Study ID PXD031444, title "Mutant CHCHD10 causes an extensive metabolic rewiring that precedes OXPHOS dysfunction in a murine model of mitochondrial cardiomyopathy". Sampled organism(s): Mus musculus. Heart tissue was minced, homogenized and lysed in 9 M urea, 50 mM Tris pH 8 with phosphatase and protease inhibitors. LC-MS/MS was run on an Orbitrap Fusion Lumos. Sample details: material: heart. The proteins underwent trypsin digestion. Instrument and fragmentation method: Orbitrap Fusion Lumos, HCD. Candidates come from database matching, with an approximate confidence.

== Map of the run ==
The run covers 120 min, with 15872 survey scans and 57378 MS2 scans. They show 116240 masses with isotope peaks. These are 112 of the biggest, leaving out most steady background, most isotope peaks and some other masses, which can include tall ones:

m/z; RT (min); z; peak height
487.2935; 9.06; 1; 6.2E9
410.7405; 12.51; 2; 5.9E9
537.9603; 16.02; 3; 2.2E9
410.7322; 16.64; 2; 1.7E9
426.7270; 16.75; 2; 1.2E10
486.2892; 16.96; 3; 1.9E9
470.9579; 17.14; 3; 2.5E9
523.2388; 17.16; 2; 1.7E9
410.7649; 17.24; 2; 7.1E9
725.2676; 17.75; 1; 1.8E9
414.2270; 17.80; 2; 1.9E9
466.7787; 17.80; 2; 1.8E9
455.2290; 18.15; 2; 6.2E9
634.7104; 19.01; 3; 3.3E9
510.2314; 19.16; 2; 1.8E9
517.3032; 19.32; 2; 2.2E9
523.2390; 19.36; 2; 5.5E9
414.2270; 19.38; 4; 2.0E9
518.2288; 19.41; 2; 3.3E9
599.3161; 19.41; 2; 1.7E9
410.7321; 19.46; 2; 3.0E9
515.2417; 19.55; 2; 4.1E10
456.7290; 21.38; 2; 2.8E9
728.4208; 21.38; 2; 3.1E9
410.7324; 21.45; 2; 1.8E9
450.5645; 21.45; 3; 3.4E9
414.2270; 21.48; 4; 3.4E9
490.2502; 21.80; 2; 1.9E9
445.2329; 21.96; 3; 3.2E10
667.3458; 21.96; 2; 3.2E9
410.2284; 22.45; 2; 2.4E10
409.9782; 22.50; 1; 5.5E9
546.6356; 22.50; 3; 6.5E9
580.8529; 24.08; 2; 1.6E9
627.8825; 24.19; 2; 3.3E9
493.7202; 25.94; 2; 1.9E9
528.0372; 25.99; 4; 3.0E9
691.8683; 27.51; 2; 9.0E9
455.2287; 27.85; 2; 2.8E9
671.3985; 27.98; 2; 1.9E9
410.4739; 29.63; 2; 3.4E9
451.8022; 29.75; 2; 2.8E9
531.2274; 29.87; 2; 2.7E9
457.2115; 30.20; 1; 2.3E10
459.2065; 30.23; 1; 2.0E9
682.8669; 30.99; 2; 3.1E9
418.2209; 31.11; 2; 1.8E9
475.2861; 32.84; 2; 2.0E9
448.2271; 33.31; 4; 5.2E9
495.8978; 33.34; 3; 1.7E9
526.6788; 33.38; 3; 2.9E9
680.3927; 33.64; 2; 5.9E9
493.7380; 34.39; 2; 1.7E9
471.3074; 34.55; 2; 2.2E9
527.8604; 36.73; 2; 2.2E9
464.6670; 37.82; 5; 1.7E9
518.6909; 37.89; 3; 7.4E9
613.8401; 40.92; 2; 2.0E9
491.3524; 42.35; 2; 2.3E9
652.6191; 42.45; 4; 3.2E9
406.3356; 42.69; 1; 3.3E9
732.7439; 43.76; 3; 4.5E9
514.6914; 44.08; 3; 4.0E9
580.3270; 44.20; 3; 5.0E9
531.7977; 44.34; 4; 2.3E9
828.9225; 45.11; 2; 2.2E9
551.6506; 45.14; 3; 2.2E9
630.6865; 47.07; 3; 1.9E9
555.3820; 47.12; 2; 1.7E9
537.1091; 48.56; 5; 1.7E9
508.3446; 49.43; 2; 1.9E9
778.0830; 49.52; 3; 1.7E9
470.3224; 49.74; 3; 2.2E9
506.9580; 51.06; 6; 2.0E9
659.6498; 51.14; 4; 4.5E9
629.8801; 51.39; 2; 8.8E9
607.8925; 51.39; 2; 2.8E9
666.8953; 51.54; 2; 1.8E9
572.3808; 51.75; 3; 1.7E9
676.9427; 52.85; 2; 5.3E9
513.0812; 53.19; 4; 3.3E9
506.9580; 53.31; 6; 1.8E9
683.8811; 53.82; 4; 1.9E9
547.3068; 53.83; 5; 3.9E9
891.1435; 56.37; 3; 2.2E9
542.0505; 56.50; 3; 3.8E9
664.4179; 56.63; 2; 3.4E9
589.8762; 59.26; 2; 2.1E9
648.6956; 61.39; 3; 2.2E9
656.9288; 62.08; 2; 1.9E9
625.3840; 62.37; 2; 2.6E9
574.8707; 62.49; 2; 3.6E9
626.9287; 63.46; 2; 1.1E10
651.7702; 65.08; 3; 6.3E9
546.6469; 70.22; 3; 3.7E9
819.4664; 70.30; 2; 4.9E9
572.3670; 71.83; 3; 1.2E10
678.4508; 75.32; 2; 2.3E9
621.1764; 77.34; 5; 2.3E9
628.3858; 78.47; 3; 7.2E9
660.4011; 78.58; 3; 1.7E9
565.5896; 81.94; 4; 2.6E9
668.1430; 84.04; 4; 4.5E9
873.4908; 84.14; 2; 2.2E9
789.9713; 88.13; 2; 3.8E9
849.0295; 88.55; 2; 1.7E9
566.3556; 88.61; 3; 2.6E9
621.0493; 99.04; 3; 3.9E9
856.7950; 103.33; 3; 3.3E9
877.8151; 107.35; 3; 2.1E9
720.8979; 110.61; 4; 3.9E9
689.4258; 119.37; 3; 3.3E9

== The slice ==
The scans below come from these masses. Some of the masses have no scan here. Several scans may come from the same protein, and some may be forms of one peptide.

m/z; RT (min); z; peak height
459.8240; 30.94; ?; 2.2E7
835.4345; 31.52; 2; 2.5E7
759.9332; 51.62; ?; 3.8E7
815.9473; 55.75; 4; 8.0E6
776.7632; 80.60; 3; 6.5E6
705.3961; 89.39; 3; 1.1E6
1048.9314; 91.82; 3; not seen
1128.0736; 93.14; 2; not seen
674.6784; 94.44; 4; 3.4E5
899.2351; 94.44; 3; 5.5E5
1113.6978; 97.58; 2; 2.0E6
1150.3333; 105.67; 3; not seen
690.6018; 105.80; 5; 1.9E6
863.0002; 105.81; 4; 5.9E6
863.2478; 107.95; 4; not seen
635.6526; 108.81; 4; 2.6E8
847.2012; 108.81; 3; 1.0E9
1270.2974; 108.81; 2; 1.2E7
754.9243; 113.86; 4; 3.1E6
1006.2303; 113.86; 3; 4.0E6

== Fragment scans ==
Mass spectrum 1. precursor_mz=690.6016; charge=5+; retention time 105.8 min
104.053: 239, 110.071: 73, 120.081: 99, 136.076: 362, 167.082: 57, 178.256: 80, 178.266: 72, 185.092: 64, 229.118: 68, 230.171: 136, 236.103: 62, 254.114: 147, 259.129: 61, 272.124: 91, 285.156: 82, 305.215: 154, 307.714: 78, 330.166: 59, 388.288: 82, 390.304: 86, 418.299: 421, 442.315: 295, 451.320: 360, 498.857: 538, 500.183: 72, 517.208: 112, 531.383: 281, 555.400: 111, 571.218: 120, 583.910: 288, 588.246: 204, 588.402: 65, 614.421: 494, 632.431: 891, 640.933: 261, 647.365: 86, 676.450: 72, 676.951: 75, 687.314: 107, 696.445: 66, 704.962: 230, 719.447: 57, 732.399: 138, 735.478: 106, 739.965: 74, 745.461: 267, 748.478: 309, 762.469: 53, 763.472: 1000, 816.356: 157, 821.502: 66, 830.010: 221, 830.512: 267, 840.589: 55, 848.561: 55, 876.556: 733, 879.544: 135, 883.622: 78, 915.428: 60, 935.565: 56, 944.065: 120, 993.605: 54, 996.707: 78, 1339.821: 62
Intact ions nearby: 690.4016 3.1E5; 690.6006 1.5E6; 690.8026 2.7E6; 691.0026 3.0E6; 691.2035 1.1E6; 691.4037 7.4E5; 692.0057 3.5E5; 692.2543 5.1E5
What each peak is: [(451.320, "y1 +K[TMTpro]"), (883.622, "y2 +K[TMTpro]"), (442.315, "y2(2+)"), (996.707, "y3 +L"), (498.857, "y3(2+)"), (555.400, "y4(2+) +I"), (583.910, "y5(2+) +G"), (640.933, "y6(2+) +N"), (676.450, "y7(2+) +A"), (704.962, "y8(2+) +G"), (748.478, "y9(2+) +S"), (830.010, "y10(2+) +Y"), (879.544, "y11(2+) +V"), (944.065, "y12(2+) +E"), (993.605, "y13(2+) +V"), (418.299, "b1 +[TMTpro]-I"), (531.383, "b2 +I"), (632.431, "b3 +T"), (763.472, "b4 +M"), (876.556, "b5 +L"), (696.445, "y8-NH3(2+)"), (739.965, "y9-NH3(2+)"), (821.502, "y10-NH3(2+)"), (614.421, "b3-H2O"), (745.461, "b4-H2O"), (390.304, "a1"), (735.478, "a4"), (848.561, "a5"), (167.082, "PS-H2O internal"), (185.092, "PS internal"), (229.118, "VE internal"), (254.114, "PSS-H2O internal"), (272.124, "PSS internal"), (285.156, "NAV internal"), (517.208, "PSSMN internal"), (588.246, "PSSMNA internal"), (104.053, "immonium M"), (136.076, "immonium Y"), (305.215, "tag ion"), (676.951, "y7(2+)+i"), (830.512, "y10(2+)+i")]
Peptide: [TMTpro]-IITMLPSSMNAVEVYSGANGILK[TMTpro]K[TMTpro] (99%)
Source protein: 3-hydroxyisobutyrate dehydrogenase, mitochondrial (Hibadh, Q99L13)

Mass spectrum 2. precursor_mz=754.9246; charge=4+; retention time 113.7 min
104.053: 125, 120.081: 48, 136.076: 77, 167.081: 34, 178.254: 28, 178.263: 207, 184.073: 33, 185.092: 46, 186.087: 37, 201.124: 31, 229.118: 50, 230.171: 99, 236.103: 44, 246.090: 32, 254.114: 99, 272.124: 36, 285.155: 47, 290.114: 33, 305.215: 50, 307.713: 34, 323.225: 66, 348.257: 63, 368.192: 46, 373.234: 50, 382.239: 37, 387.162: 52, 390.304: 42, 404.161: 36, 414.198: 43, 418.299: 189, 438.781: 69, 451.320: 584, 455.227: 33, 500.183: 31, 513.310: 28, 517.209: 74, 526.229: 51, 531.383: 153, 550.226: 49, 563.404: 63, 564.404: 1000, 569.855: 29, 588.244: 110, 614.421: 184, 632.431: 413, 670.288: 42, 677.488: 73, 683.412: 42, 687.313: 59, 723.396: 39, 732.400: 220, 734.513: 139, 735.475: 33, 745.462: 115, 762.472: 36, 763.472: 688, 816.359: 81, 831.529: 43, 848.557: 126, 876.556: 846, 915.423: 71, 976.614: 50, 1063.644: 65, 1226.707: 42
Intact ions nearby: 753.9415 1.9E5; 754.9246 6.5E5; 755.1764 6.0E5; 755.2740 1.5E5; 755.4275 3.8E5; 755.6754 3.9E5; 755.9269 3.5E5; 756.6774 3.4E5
Against scan 1, this peptide measures about 432.30 Da lighter. Shared peaks include that scan's b1, b2, b3, b4, b5 and y1. Shifted by that mass: that scan's y3 to 564.404 (y2 here).
What each peak is: [(451.320, "y1 +K[TMTpro]"), (564.404, "y2 +L"), (677.488, "y3 +I"), (734.513, "y4 +G"), (848.557, "y5 +N"), (976.614, "y7 +GA"), (1063.644, "y8 +S"), (1226.707, "y9 +Y"), (418.299, "b1 +[TMTpro]-I"), (531.383, "b2 +I"), (632.431, "b3 +T"), (763.472, "b4 +M"), (876.556, "b5 +L"), (831.529, "y5-NH3"), (614.421, "b3-H2O"), (745.462, "b4-H2O"), (390.304, "a1"), (735.475, "a4"), (167.081, "PS-H2O internal"), (185.092, "PS internal"), (186.087, "NA internal"), (201.124, "VE-CO internal"), (229.118, "VE internal"), (246.090, "MN internal"), (254.114, "PSS-H2O internal"), (272.124, "PSS internal"), (285.155, "NAV internal"), (404.161, "SMNA internal"), (414.198, "NAVE internal"), (517.209, "PSSMN internal"), (588.244, "PSSMNA internal"), (104.053, "immonium M"), (136.076, "immonium Y"), (305.215, "tag ion")]
Peptide: [TMTpro]-IITMLPSSMNAVEVYSGANGILK[TMTpro] (99%)
Source protein: 3-hydroxyisobutyrate dehydrogenase, mitochondrial (Hibadh, Q99L13)

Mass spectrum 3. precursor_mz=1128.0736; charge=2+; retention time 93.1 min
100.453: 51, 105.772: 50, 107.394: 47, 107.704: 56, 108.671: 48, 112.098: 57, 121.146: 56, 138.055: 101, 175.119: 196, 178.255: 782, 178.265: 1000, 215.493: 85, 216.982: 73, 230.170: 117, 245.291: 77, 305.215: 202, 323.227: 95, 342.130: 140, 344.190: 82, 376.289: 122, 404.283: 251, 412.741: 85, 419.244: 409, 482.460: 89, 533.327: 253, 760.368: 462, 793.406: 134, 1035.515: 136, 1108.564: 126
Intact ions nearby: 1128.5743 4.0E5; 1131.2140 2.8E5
What each peak is: [(175.119, "y1 +R"), (419.244, "y3 +IM"), (760.368, "y6 +PED"), (404.283, "b1 +[TMTpro]-V"), (533.327, "b2 +E"), (793.406, "b4 +ME"), (1035.515, "b6 +NQ"), (376.289, "a1"), (342.130, "PED internal"), (305.215, "tag ion")]
Peptide: [TMTpro]-VEMENQIYAIPEDIMR (90%)
Source protein: Hexokinase-2 (Hk2, O08528)

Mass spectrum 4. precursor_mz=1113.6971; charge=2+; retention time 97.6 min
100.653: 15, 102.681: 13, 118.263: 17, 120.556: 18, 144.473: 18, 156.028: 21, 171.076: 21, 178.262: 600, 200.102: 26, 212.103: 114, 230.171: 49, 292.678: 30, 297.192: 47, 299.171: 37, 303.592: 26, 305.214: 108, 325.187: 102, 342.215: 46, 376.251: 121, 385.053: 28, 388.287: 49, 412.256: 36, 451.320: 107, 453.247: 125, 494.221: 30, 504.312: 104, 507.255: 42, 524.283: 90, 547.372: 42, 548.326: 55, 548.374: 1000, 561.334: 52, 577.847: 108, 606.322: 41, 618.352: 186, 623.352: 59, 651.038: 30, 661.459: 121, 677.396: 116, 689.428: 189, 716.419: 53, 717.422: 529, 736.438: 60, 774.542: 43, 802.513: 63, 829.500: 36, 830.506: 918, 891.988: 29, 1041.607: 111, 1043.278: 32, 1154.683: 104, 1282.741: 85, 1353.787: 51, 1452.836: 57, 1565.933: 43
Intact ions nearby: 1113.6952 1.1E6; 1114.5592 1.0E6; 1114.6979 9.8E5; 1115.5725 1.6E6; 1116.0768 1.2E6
What each peak is: [(451.320, "y1 +K[TMTpro]"), (548.374, "y2 +P"), (661.459, "y3 +L"), (774.542, "y4 +L"), (376.251, "b1 +[TMTpro]-A"), (504.312, "b2 +Q"), (561.334, "b3 +G"), (618.352, "b4 +G"), (717.422, "b5 +V"), (830.506, "b6 +L"), (1041.607, "b8 +PN"), (1154.683, "b9 +I"), (1282.741, "b10 +Q"), (1353.787, "b11 +A"), (1452.836, "b12 +V"), (1565.933, "b13 +L"), (689.428, "a5"), (802.513, "a6"), (200.102, "QA internal"), (212.103, "PN internal"), (299.171, "QAV internal"), (325.187, "LPN internal"), (412.256, "IQAV internal"), (453.247, "PNIQ internal"), (524.283, "PNIQA internal"), (623.352, "PNIQAV internal"), (305.214, "tag ion")]
Peptide: [TMTpro]-AQGGVLPNIQAVLLPK[TMTpro] (99%)
Source protein: Histone H2A.J (H2aj, Q8R1M2) (or a close relative)

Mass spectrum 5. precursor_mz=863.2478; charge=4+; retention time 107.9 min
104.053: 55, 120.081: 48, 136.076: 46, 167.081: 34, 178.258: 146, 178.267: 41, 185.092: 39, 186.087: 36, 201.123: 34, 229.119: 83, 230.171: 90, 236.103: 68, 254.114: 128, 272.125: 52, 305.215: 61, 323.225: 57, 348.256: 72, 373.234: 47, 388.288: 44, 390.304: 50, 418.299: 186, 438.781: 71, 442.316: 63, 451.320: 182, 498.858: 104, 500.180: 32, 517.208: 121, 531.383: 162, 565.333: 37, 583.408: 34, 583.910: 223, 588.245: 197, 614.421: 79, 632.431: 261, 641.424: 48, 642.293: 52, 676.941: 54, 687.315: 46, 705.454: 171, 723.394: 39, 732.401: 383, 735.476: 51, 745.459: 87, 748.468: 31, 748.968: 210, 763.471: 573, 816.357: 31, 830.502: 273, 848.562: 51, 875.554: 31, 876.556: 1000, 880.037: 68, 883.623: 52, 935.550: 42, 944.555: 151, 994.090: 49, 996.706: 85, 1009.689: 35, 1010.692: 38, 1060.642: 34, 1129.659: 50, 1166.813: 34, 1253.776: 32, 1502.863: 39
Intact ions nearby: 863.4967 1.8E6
Against scan 1, the neutral mass is about 0.99 Da heavier. Recurring here: scan 1's b4, b5, y1, y2, y2(2+), y3, y3(2+) and y5(2+). Moved by the same mass, divided by the ion's charge: that scan's y6(2+) to 641.424, y7(2+) to 676.941, y8(2+) to 705.454, y9(2+) to 748.968, y10(2+) to 830.502.
What each peak is: [(451.320, "y1 +K[TMTpro]"), (883.623, "y2 +K[TMTpro]"), (442.316, "y2(2+)"), (996.706, "y3 +L"), (498.858, "y3(2+)"), (1166.813, "y5 +GI"), (583.910, "y5(2+)"), (641.424, "y6(2+) +N[Deamidated]"), (676.941, "y7(2+) +A"), (705.454, "y8(2+) +G"), (748.968, "y9(2+) +S"), (830.502, "y10(2+) +Y"), (880.037, "y11(2+) +V"), (944.555, "y12(2+) +E"), (994.090, "y13(2+) +V"), (418.299, "b1 +[TMTpro]-I"), (531.383, "b2 +I"), (632.431, "b3 +T"), (763.471, "b4 +M"), (876.556, "b5 +L"), (1060.642, "b7 +PS"), (935.550, "y12-H2O(2+)"), (614.421, "b3-H2O"), (745.459, "b4-H2O"), (1129.659, "b8-H2O"), (390.304, "a1"), (735.476, "a4"), (848.562, "a5"), (167.081, "PS-H2O internal"), (185.092, "PS internal"), (186.087, "NA internal"), (201.123, "VE-CO internal"), (229.119, "VE internal"), (254.114, "PSS-H2O internal"), (272.125, "PSS internal"), (517.208, "PSSMN internal"), (588.245, "PSSMNA internal"), (104.053, "immonium M"), (136.076, "immonium Y"), (305.215, "tag ion")]
Peptide: [TMTpro]-IITMLPSSMNAVEVYSGAN[Deamidated]GILK[TMTpro]K[TMTpro] (99%)
Source protein: 3-hydroxyisobutyrate dehydrogenase, mitochondrial (Hibadh, Q99L13)

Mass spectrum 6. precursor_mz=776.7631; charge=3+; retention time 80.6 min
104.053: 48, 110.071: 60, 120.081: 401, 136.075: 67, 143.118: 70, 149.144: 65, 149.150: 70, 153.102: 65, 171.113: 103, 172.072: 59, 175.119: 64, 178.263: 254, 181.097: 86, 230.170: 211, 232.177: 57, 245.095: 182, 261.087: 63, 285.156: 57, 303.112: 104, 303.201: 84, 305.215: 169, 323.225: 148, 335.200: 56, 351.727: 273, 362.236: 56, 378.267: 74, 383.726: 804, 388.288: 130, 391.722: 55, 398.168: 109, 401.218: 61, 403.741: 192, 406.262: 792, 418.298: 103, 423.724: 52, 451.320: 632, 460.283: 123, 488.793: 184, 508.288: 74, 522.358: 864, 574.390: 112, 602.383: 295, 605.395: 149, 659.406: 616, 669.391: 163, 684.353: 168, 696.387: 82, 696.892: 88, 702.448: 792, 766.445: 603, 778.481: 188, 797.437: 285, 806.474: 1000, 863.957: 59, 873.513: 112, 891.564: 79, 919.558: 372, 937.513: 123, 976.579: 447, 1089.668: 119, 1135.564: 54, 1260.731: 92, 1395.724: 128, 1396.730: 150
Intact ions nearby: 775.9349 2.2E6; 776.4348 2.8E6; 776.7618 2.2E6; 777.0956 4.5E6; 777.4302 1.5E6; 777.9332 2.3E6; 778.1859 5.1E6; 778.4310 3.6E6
What each peak is: [(451.320, "y1 +K[TMTpro]"), (522.358, "y2 +A"), (669.391, "y3 +M[Oxidation]"), (335.200, "y3(2+)"), (766.445, "y4 +P"), (383.726, "y4(2+)"), (937.513, "y6 +GN"), (863.957, "y14(2+)"), (406.262, "b1 +[TMTpro]-T"), (602.383, "b3 +PV"), (659.406, "b4 +G"), (806.474, "b5 +F"), (919.558, "b6 +I"), (976.579, "b7 +G"), (1089.668, "b8 +L"), (1260.731, "b10 +GN"), (605.395, "y3-CH4SO"), (303.201, "y3-CH4SO(2+)"), (702.448, "y4-CH4SO"), (351.727, "y4-CH4SO(2+)"), (873.513, "y6-CH4SO"), (378.267, "a1"), (574.390, "a3"), (778.481, "a5"), (891.564, "a6"), (143.118, "IG-CO internal"), (171.113, "IG internal"), (172.072, "GN internal"), (245.095, "PM[Oxidation] internal"), (285.156, "LGN internal"), (303.112, "GNM internal"), (401.218, "PVGF internal"), (104.053, "immonium M"), (120.081, "immonium F"), (305.215, "tag ion")]
Peptide: [TMTpro]-TPVGFIGLGNMGNPM[Oxidation]AK[TMTpro] (99%)
Source protein: 3-hydroxyisobutyrate dehydrogenase, mitochondrial (Hibadh, Q99L13)

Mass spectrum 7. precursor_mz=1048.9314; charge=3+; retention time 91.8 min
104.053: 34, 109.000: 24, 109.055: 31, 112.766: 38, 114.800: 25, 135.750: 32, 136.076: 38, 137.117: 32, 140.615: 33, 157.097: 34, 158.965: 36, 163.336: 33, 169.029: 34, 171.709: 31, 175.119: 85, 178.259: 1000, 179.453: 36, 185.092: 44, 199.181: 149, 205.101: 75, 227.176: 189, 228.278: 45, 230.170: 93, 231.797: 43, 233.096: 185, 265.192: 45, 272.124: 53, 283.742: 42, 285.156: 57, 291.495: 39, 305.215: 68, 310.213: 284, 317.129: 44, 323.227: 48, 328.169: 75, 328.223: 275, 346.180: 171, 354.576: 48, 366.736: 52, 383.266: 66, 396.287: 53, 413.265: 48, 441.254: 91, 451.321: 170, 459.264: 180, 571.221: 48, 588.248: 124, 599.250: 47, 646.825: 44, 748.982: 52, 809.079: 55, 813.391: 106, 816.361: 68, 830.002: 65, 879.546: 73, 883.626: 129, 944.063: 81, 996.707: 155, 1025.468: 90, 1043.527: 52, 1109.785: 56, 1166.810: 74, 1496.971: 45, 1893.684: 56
Compared with scan 1, this peptide measures about 304.20 Da lighter. Recurring here: that scan's y1, y2, y3, y10(2+), y11(2+) and y12(2+). Moved by the same mass: that scan's b3 to 328.223, b4 to 459.264.
What each peak is: [(451.321, "y1 +K[TMTpro]"), (883.626, "y2 +K[TMTpro]"), (996.707, "y3 +L"), (1109.785, "y4 +I"), (1166.810, "y5 +G"), (830.002, "y10(2+)"), (879.546, "y11(2+) +V"), (944.063, "y12(2+) +E"), (227.176, "b2 +II"), (328.223, "b3 +T"), (459.264, "b4 +M"), (310.213, "b3-H2O"), (441.254, "b4-H2O"), (199.181, "a2"), (272.124, "PSS internal"), (285.156, "NAV internal"), (317.129, "MNA internal"), (328.169, "ITM-H2O internal"), (346.180, "ITM internal"), (588.248, "PSSMNA internal"), (104.053, "immonium M"), (136.076, "immonium Y"), (305.215, "tag ion")]
Peptide: IITMLPSSMNAVEVYSGANGILK[TMTpro]K[TMTpro] (90%)
Source protein: 3-hydroxyisobutyrate dehydrogenase, mitochondrial (Hibadh, Q99L13)

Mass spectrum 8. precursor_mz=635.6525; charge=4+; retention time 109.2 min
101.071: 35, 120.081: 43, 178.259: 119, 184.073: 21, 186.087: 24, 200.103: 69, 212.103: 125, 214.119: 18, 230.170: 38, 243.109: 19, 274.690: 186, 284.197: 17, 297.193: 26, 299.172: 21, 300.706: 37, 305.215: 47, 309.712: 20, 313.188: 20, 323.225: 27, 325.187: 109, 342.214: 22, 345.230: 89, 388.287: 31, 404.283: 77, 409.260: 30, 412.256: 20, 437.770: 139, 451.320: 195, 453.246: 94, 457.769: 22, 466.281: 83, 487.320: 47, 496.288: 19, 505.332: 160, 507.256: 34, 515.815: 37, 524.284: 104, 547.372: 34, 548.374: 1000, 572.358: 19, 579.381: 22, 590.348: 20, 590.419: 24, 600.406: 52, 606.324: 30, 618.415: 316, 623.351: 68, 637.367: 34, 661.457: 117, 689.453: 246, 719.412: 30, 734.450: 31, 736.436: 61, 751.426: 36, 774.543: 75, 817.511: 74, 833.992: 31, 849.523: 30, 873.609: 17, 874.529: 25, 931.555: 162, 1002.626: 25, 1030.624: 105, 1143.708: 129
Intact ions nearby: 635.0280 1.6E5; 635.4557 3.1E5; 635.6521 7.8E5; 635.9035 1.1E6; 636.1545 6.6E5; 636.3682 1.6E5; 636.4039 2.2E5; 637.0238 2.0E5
Compared with scan 4, this peptide measures about 313.20 Da heavier. The peaks in common include that scan's y1, y2, y3 and y4. Moved by the same mass: scan 4's b1 to 689.453 (b4 here), b2 to 817.511 (b5 here), b3 to 874.529 (b6 here), b4 to 931.555 (b7 here), b5 to 1030.624 (b8 here).
What each peak is: [(451.320, "y1 +K[TMTpro]"), (548.374, "y2 +P"), (274.690, "y2(2+)"), (661.457, "y3 +L"), (774.543, "y4 +L"), (873.609, "y5 +V"), (404.283, "b1 +[TMTpro]-V"), (505.332, "b2 +T"), (618.415, "b3 +I"), (689.453, "b4 +A"), (817.511, "b5 +Q"), (874.529, "b6 +G"), (931.555, "b7 +G"), (1030.624, "b8 +V"), (1143.708, "b9 +L"), (487.320, "b2-H2O"), (600.406, "b3-H2O"), (590.419, "a3"), (1002.626, "a8"), (186.087, "QG internal"), (200.103, "AQ internal"), (212.103, "PN internal"), (214.119, "GGV internal"), (243.109, "QGG internal"), (284.197, "AVL internal"), (299.172, "QAV internal"), (313.188, "IAQ internal"), (325.187, "LPN internal"), (412.256, "IQAV internal"), (453.246, "PNIQ internal"), (524.284, "PNIQA internal"), (623.351, "PNIQAV internal"), (101.071, "immonium Q"), (305.215, "tag ion")]
Peptide: [TMTpro]-VTIAQGGVLPNIQAVLLPK[TMTpro] (99%)
Source protein: Histone H2A.J (H2aj, Q8R1M2) (or a close relative)

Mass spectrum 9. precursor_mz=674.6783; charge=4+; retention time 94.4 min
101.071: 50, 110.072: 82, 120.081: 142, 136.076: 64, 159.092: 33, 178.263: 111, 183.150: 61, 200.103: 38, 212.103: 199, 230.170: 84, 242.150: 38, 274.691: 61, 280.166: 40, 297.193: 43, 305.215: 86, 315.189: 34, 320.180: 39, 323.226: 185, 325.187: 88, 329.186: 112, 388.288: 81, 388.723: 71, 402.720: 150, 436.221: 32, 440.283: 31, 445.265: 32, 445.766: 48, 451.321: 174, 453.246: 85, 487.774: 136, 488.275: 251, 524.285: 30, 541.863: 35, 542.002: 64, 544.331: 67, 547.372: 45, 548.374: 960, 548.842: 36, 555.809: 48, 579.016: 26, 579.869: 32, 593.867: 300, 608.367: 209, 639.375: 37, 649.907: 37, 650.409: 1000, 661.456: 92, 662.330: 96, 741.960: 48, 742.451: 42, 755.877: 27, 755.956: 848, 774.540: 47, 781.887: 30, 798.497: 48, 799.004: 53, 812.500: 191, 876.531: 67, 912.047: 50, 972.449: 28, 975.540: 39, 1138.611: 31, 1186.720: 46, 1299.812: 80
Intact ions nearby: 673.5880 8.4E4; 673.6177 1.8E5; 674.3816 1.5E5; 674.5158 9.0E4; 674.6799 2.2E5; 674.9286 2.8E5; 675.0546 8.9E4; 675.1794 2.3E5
Against scan 8, this peptide measures about 156.10 Da heavier. The peaks in common include scan 8's y1, y2, y2(2+), y3 and y4. Moved by the same mass: scan 8's b8 to 1186.720 (b9 here), b9 to 1299.812 (b10 here).
What each peak is: [(451.321, "y1 +K[TMTpro]"), (548.374, "y2 +P"), (274.691, "y2(2+)"), (661.456, "y3 +L"), (774.540, "y4 +L"), (544.331, "b8(2+)"), (1186.720, "b9 +V"), (593.867, "b9(2+)"), (1299.812, "b10 +L"), (650.409, "b10(2+)"), (755.956, "b12(2+) +PN"), (812.500, "b13(2+) +I"), (876.531, "b14(2+) +Q"), (912.047, "b15(2+) +A"), (200.103, "AQ internal"), (212.103, "PN internal"), (242.150, "IQ internal"), (325.187, "LPN internal"), (453.246, "PNIQ internal"), (524.285, "PNIQA internal"), (101.071, "immonium Q"), (305.215, "tag ion")]
Peptide: [TMTpro]-RVTIAQGGVLPNIQAVLLPK[TMTpro] (99%)
Source protein: Histone H2A.J (H2aj, Q8R1M2) (or a close relative)

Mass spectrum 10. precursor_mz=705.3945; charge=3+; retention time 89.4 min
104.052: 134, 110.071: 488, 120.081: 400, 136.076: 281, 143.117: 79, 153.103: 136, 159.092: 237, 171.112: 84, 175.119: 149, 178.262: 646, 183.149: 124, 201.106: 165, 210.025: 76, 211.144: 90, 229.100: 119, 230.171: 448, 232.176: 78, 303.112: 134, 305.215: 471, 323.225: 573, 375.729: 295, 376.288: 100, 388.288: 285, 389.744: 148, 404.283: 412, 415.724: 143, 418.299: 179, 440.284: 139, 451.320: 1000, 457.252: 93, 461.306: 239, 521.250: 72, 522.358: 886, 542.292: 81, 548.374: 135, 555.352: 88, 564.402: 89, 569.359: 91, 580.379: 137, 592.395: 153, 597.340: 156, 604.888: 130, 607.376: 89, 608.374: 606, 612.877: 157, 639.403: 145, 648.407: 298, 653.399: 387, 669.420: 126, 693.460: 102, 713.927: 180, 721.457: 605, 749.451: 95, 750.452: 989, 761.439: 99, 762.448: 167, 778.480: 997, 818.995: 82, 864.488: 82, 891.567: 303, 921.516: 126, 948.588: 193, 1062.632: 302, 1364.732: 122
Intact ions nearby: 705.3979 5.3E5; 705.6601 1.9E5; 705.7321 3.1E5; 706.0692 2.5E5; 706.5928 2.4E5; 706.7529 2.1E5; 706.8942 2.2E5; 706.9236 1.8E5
What each peak is: [(451.320, "y1 +K[TMTpro]"), (522.358, "y2 +A"), (653.399, "y3 +M"), (750.452, "y4 +P"), (375.729, "y4(2+)"), (864.488, "y5 +N"), (921.516, "y6 +G"), (404.283, "b1 +[TMTpro]-V"), (461.306, "b2 +G"), (608.374, "b3 +F"), (721.457, "b4 +I"), (778.480, "b5 +G"), (891.567, "b6 +L"), (948.588, "b7 +G"), (1062.632, "b8 +N"), (1364.732, "b11 +MGN"), (376.288, "a1"), (580.379, "a3"), (693.460, "a4"), (143.117, "IG-CO internal"), (171.112, "IG internal"), (201.106, "PM-CO internal"), (229.100, "PM internal"), (303.112, "GNM internal"), (104.052, "immonium M"), (120.081, "immonium F"), (305.215, "tag ion")]
Peptide: [TMTpro]-VGFIGLGNMGNPMAK[TMTpro] (99%)
Source protein: 3-hydroxyisobutyrate dehydrogenase, mitochondrial (Hibadh, Q99L13)

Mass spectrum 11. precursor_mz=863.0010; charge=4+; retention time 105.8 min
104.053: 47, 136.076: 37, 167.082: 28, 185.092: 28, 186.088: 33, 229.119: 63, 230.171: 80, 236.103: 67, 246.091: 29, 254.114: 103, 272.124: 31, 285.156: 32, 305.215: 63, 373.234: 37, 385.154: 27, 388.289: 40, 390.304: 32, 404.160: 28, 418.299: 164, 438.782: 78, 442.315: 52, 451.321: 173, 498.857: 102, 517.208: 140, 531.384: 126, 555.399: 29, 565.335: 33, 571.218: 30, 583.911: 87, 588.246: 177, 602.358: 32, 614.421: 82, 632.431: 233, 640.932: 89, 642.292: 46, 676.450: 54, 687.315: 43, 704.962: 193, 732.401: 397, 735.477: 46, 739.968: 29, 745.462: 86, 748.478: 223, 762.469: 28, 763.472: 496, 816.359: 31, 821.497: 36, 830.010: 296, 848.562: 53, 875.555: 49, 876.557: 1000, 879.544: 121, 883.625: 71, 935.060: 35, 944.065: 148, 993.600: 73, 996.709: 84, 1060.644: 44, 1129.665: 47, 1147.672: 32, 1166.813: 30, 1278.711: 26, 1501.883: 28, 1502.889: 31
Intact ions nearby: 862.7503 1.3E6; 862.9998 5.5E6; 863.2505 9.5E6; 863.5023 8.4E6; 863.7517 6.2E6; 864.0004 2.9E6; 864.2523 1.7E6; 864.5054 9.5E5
The same neutral mass as scan 1, at another charge and at about the same time. Shared peaks include scan 1's y6(2+), y7(2+), y8(2+), y9(2+), y10(2+), y11(2+), y12(2+) and y13(2+).
What each peak is: [(451.321, "y1 +K[TMTpro]"), (883.625, "y2 +K[TMTpro]"), (442.315, "y2(2+)"), (996.709, "y3 +L"), (498.857, "y3(2+)"), (555.399, "y4(2+) +I"), (1166.813, "y5 +G"), (583.911, "y5(2+)"), (640.932, "y6(2+) +N"), (676.450, "y7(2+) +A"), (704.962, "y8(2+) +G"), (748.478, "y9(2+) +S"), (830.010, "y10(2+) +Y"), (879.544, "y11(2+) +V"), (944.065, "y12(2+) +E"), (993.600, "y13(2+) +V"), (418.299, "b1 +[TMTpro]-I"), (531.384, "b2 +I"), (632.431, "b3 +T"), (763.472, "b4 +M"), (876.557, "b5 +L"), (1060.644, "b7 +PS"), (1147.672, "b8 +S"), (1278.711, "b9 +M"), (739.968, "y9-NH3(2+)"), (821.497, "y10-NH3(2+)"), (935.060, "y12-H2O(2+)"), (614.421, "b3-H2O"), (745.462, "b4-H2O"), (1129.665, "b8-H2O"), (390.304, "a1"), (735.477, "a4"), (848.562, "a5"), (167.082, "PS-H2O internal"), (185.092, "PS internal"), (186.088, "NA internal"), (229.119, "VE internal"), (246.091, "MN internal"), (254.114, "PSS-H2O internal"), (272.124, "PSS internal"), (285.156, "NAV internal"), (404.160, "SMNA internal"), (517.208, "PSSMN internal"), (588.246, "PSSMNA internal"), (104.053, "immonium M"), (136.076, "immonium Y"), (305.215, "tag ion")]
Peptide: [TMTpro]-IITMLPSSMNAVEVYSGANGILK[TMTpro]K[TMTpro] (99%)
Source protein: 3-hydroxyisobutyrate dehydrogenase, mitochondrial (Hibadh, Q99L13)

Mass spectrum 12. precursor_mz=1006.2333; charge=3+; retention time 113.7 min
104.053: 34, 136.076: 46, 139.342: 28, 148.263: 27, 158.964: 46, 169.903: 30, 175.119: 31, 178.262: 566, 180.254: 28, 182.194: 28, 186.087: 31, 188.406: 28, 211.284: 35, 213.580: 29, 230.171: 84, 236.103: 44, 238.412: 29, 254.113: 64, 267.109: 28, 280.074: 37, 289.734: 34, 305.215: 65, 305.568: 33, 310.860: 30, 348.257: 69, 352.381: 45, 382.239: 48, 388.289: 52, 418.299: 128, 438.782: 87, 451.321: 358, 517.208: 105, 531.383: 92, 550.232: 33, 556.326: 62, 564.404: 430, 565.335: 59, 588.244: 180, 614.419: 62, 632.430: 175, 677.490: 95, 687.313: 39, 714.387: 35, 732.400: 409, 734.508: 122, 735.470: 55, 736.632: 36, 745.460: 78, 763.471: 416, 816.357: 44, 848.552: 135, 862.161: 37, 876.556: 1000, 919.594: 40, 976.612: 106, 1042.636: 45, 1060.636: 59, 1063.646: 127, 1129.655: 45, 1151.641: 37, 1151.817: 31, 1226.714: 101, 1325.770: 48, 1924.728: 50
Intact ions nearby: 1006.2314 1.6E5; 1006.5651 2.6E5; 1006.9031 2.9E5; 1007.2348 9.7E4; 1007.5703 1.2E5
Same neutral mass as scan 2, in a different charge state and at about the same time. Recurring here: that scan's y1, y2, y3, y4, y5, y7, y8 and y9.
What each peak is: [(451.321, "y1 +K[TMTpro]"), (564.404, "y2 +L"), (677.490, "y3 +I"), (734.508, "y4 +G"), (848.552, "y5 +N"), (919.594, "y6 +A"), (976.612, "y7 +G"), (1063.646, "y8 +S"), (1226.714, "y9 +Y"), (1325.770, "y10 +V"), (418.299, "b1 +[TMTpro]-I"), (531.383, "b2 +I"), (632.430, "b3 +T"), (763.471, "b4 +M"), (876.556, "b5 +L"), (1060.636, "b7 +PS"), (614.419, "b3-H2O"), (745.460, "b4-H2O"), (1042.636, "b7-H2O"), (1129.655, "b8-H2O"), (186.087, "NA internal"), (517.208, "PSSMN internal"), (588.244, "PSSMNA internal"), (104.053, "immonium M"), (136.076, "immonium Y"), (305.215, "tag ion")]
Peptide: [TMTpro]-IITMLPSSMNAVEVYSGANGILK[TMTpro] (99%)
Source protein: 3-hydroxyisobutyrate dehydrogenase, mitochondrial (Hibadh, Q99L13)

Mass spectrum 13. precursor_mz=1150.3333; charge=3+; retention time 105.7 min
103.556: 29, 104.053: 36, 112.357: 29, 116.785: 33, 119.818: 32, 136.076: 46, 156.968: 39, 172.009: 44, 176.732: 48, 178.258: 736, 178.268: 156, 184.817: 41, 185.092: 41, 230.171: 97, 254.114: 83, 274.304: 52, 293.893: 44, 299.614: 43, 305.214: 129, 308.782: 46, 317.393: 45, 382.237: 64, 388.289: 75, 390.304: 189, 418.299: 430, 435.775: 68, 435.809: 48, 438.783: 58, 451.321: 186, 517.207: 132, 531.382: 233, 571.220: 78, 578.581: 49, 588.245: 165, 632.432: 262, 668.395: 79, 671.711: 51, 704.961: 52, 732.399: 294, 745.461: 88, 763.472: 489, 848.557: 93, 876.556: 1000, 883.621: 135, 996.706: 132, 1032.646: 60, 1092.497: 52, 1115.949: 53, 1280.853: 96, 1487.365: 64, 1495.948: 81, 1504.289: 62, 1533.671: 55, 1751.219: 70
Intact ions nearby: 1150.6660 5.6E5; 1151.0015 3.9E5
The same neutral mass as scan 11, in a different charge state and at about the same time. Recurring here: scan 11's b2, b3, b4, b5, y1, y2, y3 and y8(2+).
What each peak is: [(451.321, "y1 +K[TMTpro]"), (883.621, "y2 +K[TMTpro]"), (996.706, "y3 +L"), (1280.853, "y6 +NGI"), (704.961, "y8(2+) +GA"), (1495.948, "y9 +S"), (418.299, "b1 +[TMTpro]-I"), (531.382, "b2 +I"), (632.432, "b3 +T"), (763.472, "b4 +M"), (876.556, "b5 +L"), (745.461, "b4-H2O"), (390.304, "a1"), (848.557, "a5"), (185.092, "PS internal"), (517.207, "PSSMN internal"), (588.245, "PSSMNA internal"), (104.053, "immonium M"), (136.076, "immonium Y"), (305.214, "tag ion")]
Peptide: [TMTpro]-IITMLPSSMNAVEVYSGANGILK[TMTpro]K[TMTpro] (90%)
Source protein: 3-hydroxyisobutyrate dehydrogenase, mitochondrial (Hibadh, Q99L13)

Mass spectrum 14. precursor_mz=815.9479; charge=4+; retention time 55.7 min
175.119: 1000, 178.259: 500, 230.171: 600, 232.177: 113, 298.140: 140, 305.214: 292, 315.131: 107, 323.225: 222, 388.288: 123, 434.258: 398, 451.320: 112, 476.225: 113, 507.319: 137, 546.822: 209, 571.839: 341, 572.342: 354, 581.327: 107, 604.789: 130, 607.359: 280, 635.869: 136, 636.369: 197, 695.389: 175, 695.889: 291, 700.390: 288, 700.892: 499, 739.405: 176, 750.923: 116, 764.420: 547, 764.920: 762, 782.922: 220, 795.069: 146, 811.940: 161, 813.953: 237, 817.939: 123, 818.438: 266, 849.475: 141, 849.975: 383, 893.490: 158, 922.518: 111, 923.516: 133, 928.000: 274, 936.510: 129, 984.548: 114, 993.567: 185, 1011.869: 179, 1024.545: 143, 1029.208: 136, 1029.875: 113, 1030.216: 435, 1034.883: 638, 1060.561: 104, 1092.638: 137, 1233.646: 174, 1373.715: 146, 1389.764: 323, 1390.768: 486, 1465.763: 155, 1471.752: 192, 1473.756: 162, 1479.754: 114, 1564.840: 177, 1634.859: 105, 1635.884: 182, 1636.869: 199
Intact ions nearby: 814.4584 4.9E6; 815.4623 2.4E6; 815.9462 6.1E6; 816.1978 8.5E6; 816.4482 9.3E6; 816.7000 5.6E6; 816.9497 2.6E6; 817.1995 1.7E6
What each peak is: [(175.119, "y1 +R"), (993.567, "y6"), (1092.638, "y7 +V"), (546.822, "y7(2+)"), (1389.764, "y10 +PAE"), (695.389, "y10(2+)"), (1634.859, "y13 +ASS"), (817.939, "y13(2+)"), (1024.545, "y17(2+)"), (434.258, "b1 +[TMTpro]-E"), (581.327, "b2 +F"), (507.319, "b3(2+) +K[TMTpro]"), (571.839, "b4(2+) +E"), (607.359, "b5(2+) +A"), (635.869, "b6(2+) +G"), (700.390, "b7(2+) +E"), (764.420, "b8(2+) +Q"), (813.953, "b9(2+) +V"), (849.475, "b10(2+) +A"), (936.510, "b12(2+) +SS"), (928.000, "b12-NH3(2+)"), (298.140, "PAE internal"), (315.131, "GEQ internal"), (305.214, "tag ion"), (572.342, "b4(2+)+i"), (636.369, "b6(2+)+i"), (695.889, "y10(2+)+i"), (764.920, "b8(2+)+i"), (1390.768, "y10+i")]
Peptide: [TMTpro]-EFK[TMTpro]EAGEQVASSPAEVAEK[TMTpro]ADR (99%)
Source protein: 3-hydroxyisobutyrate dehydrogenase, mitochondrial (Hibadh, Q99L13)

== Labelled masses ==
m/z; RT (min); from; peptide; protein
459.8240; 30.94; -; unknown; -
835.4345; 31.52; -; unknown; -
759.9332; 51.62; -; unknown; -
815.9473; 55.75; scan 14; [TMTpro]-EFK[TMTpro]EAGEQVASSPAEVAEK[TMTpro]ADR; Hibadh
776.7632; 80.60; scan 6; [TMTpro]-TPVGFIGLGNMGNPM[Oxidation]AK[TMTpro]; Hibadh
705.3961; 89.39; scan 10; [TMTpro]-VGFIGLGNMGNPMAK[TMTpro]; Hibadh
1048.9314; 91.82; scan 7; IITMLPSSMNAVEVYSGANGILK[TMTpro]K[TMTpro]; Hibadh
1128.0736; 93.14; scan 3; [TMTpro]-VEMENQIYAIPEDIMR; Hk2
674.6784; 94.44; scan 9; [TMTpro]-RVTIAQGGVLPNIQAVLLPK[TMTpro]; H2aj (or a close relative)
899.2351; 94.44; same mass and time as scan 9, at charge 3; [TMTpro]-RVTIAQGGVLPNIQAVLLPK[TMTpro]; H2aj (or a close relative)
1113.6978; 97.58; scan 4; [TMTpro]-AQGGVLPNIQAVLLPK[TMTpro]; H2aj (or a close relative)
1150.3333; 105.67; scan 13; [TMTpro]-IITMLPSSMNAVEVYSGANGILK[TMTpro]K[TMTpro]; Hibadh
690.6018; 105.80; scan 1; [TMTpro]-IITMLPSSMNAVEVYSGANGILK[TMTpro]K[TMTpro]; Hibadh
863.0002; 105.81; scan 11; [TMTpro]-IITMLPSSMNAVEVYSGANGILK[TMTpro]K[TMTpro]; Hibadh
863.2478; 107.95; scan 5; [TMTpro]-IITMLPSSMNAVEVYSGAN[Deamidated]GILK[TMTpro]K[TMTpro]; Hibadh
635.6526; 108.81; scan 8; [TMTpro]-VTIAQGGVLPNIQAVLLPK[TMTpro]; H2aj (or a close relative)
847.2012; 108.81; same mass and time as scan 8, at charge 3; [TMTpro]-VTIAQGGVLPNIQAVLLPK[TMTpro]; H2aj (or a close relative)
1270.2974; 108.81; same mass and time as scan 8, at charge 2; [TMTpro]-VTIAQGGVLPNIQAVLLPK[TMTpro]; H2aj (or a close relative)
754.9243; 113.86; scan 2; [TMTpro]-IITMLPSSMNAVEVYSGANGILK[TMTpro]; Hibadh
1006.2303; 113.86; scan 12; [TMTpro]-IITMLPSSMNAVEVYSGANGILK[TMTpro]; Hibadh

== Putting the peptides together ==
- Scans 1, 2, 5, 6, 7, 10, 11, 12, 13 and 14: 5 peptides of 3-hydroxyisobutyrate dehydrogenase, mitochondrial (Hibadh, Q99L13). These scans cover residues 39-55 and 76-121 of its 335 residues.
- Scans 4, 8 and 9: 3 peptides of Histone H2A.J (H2aj, Q8R1M2). These scans cover residues 100-119 of its 129 residues. Each could also come from a close relative.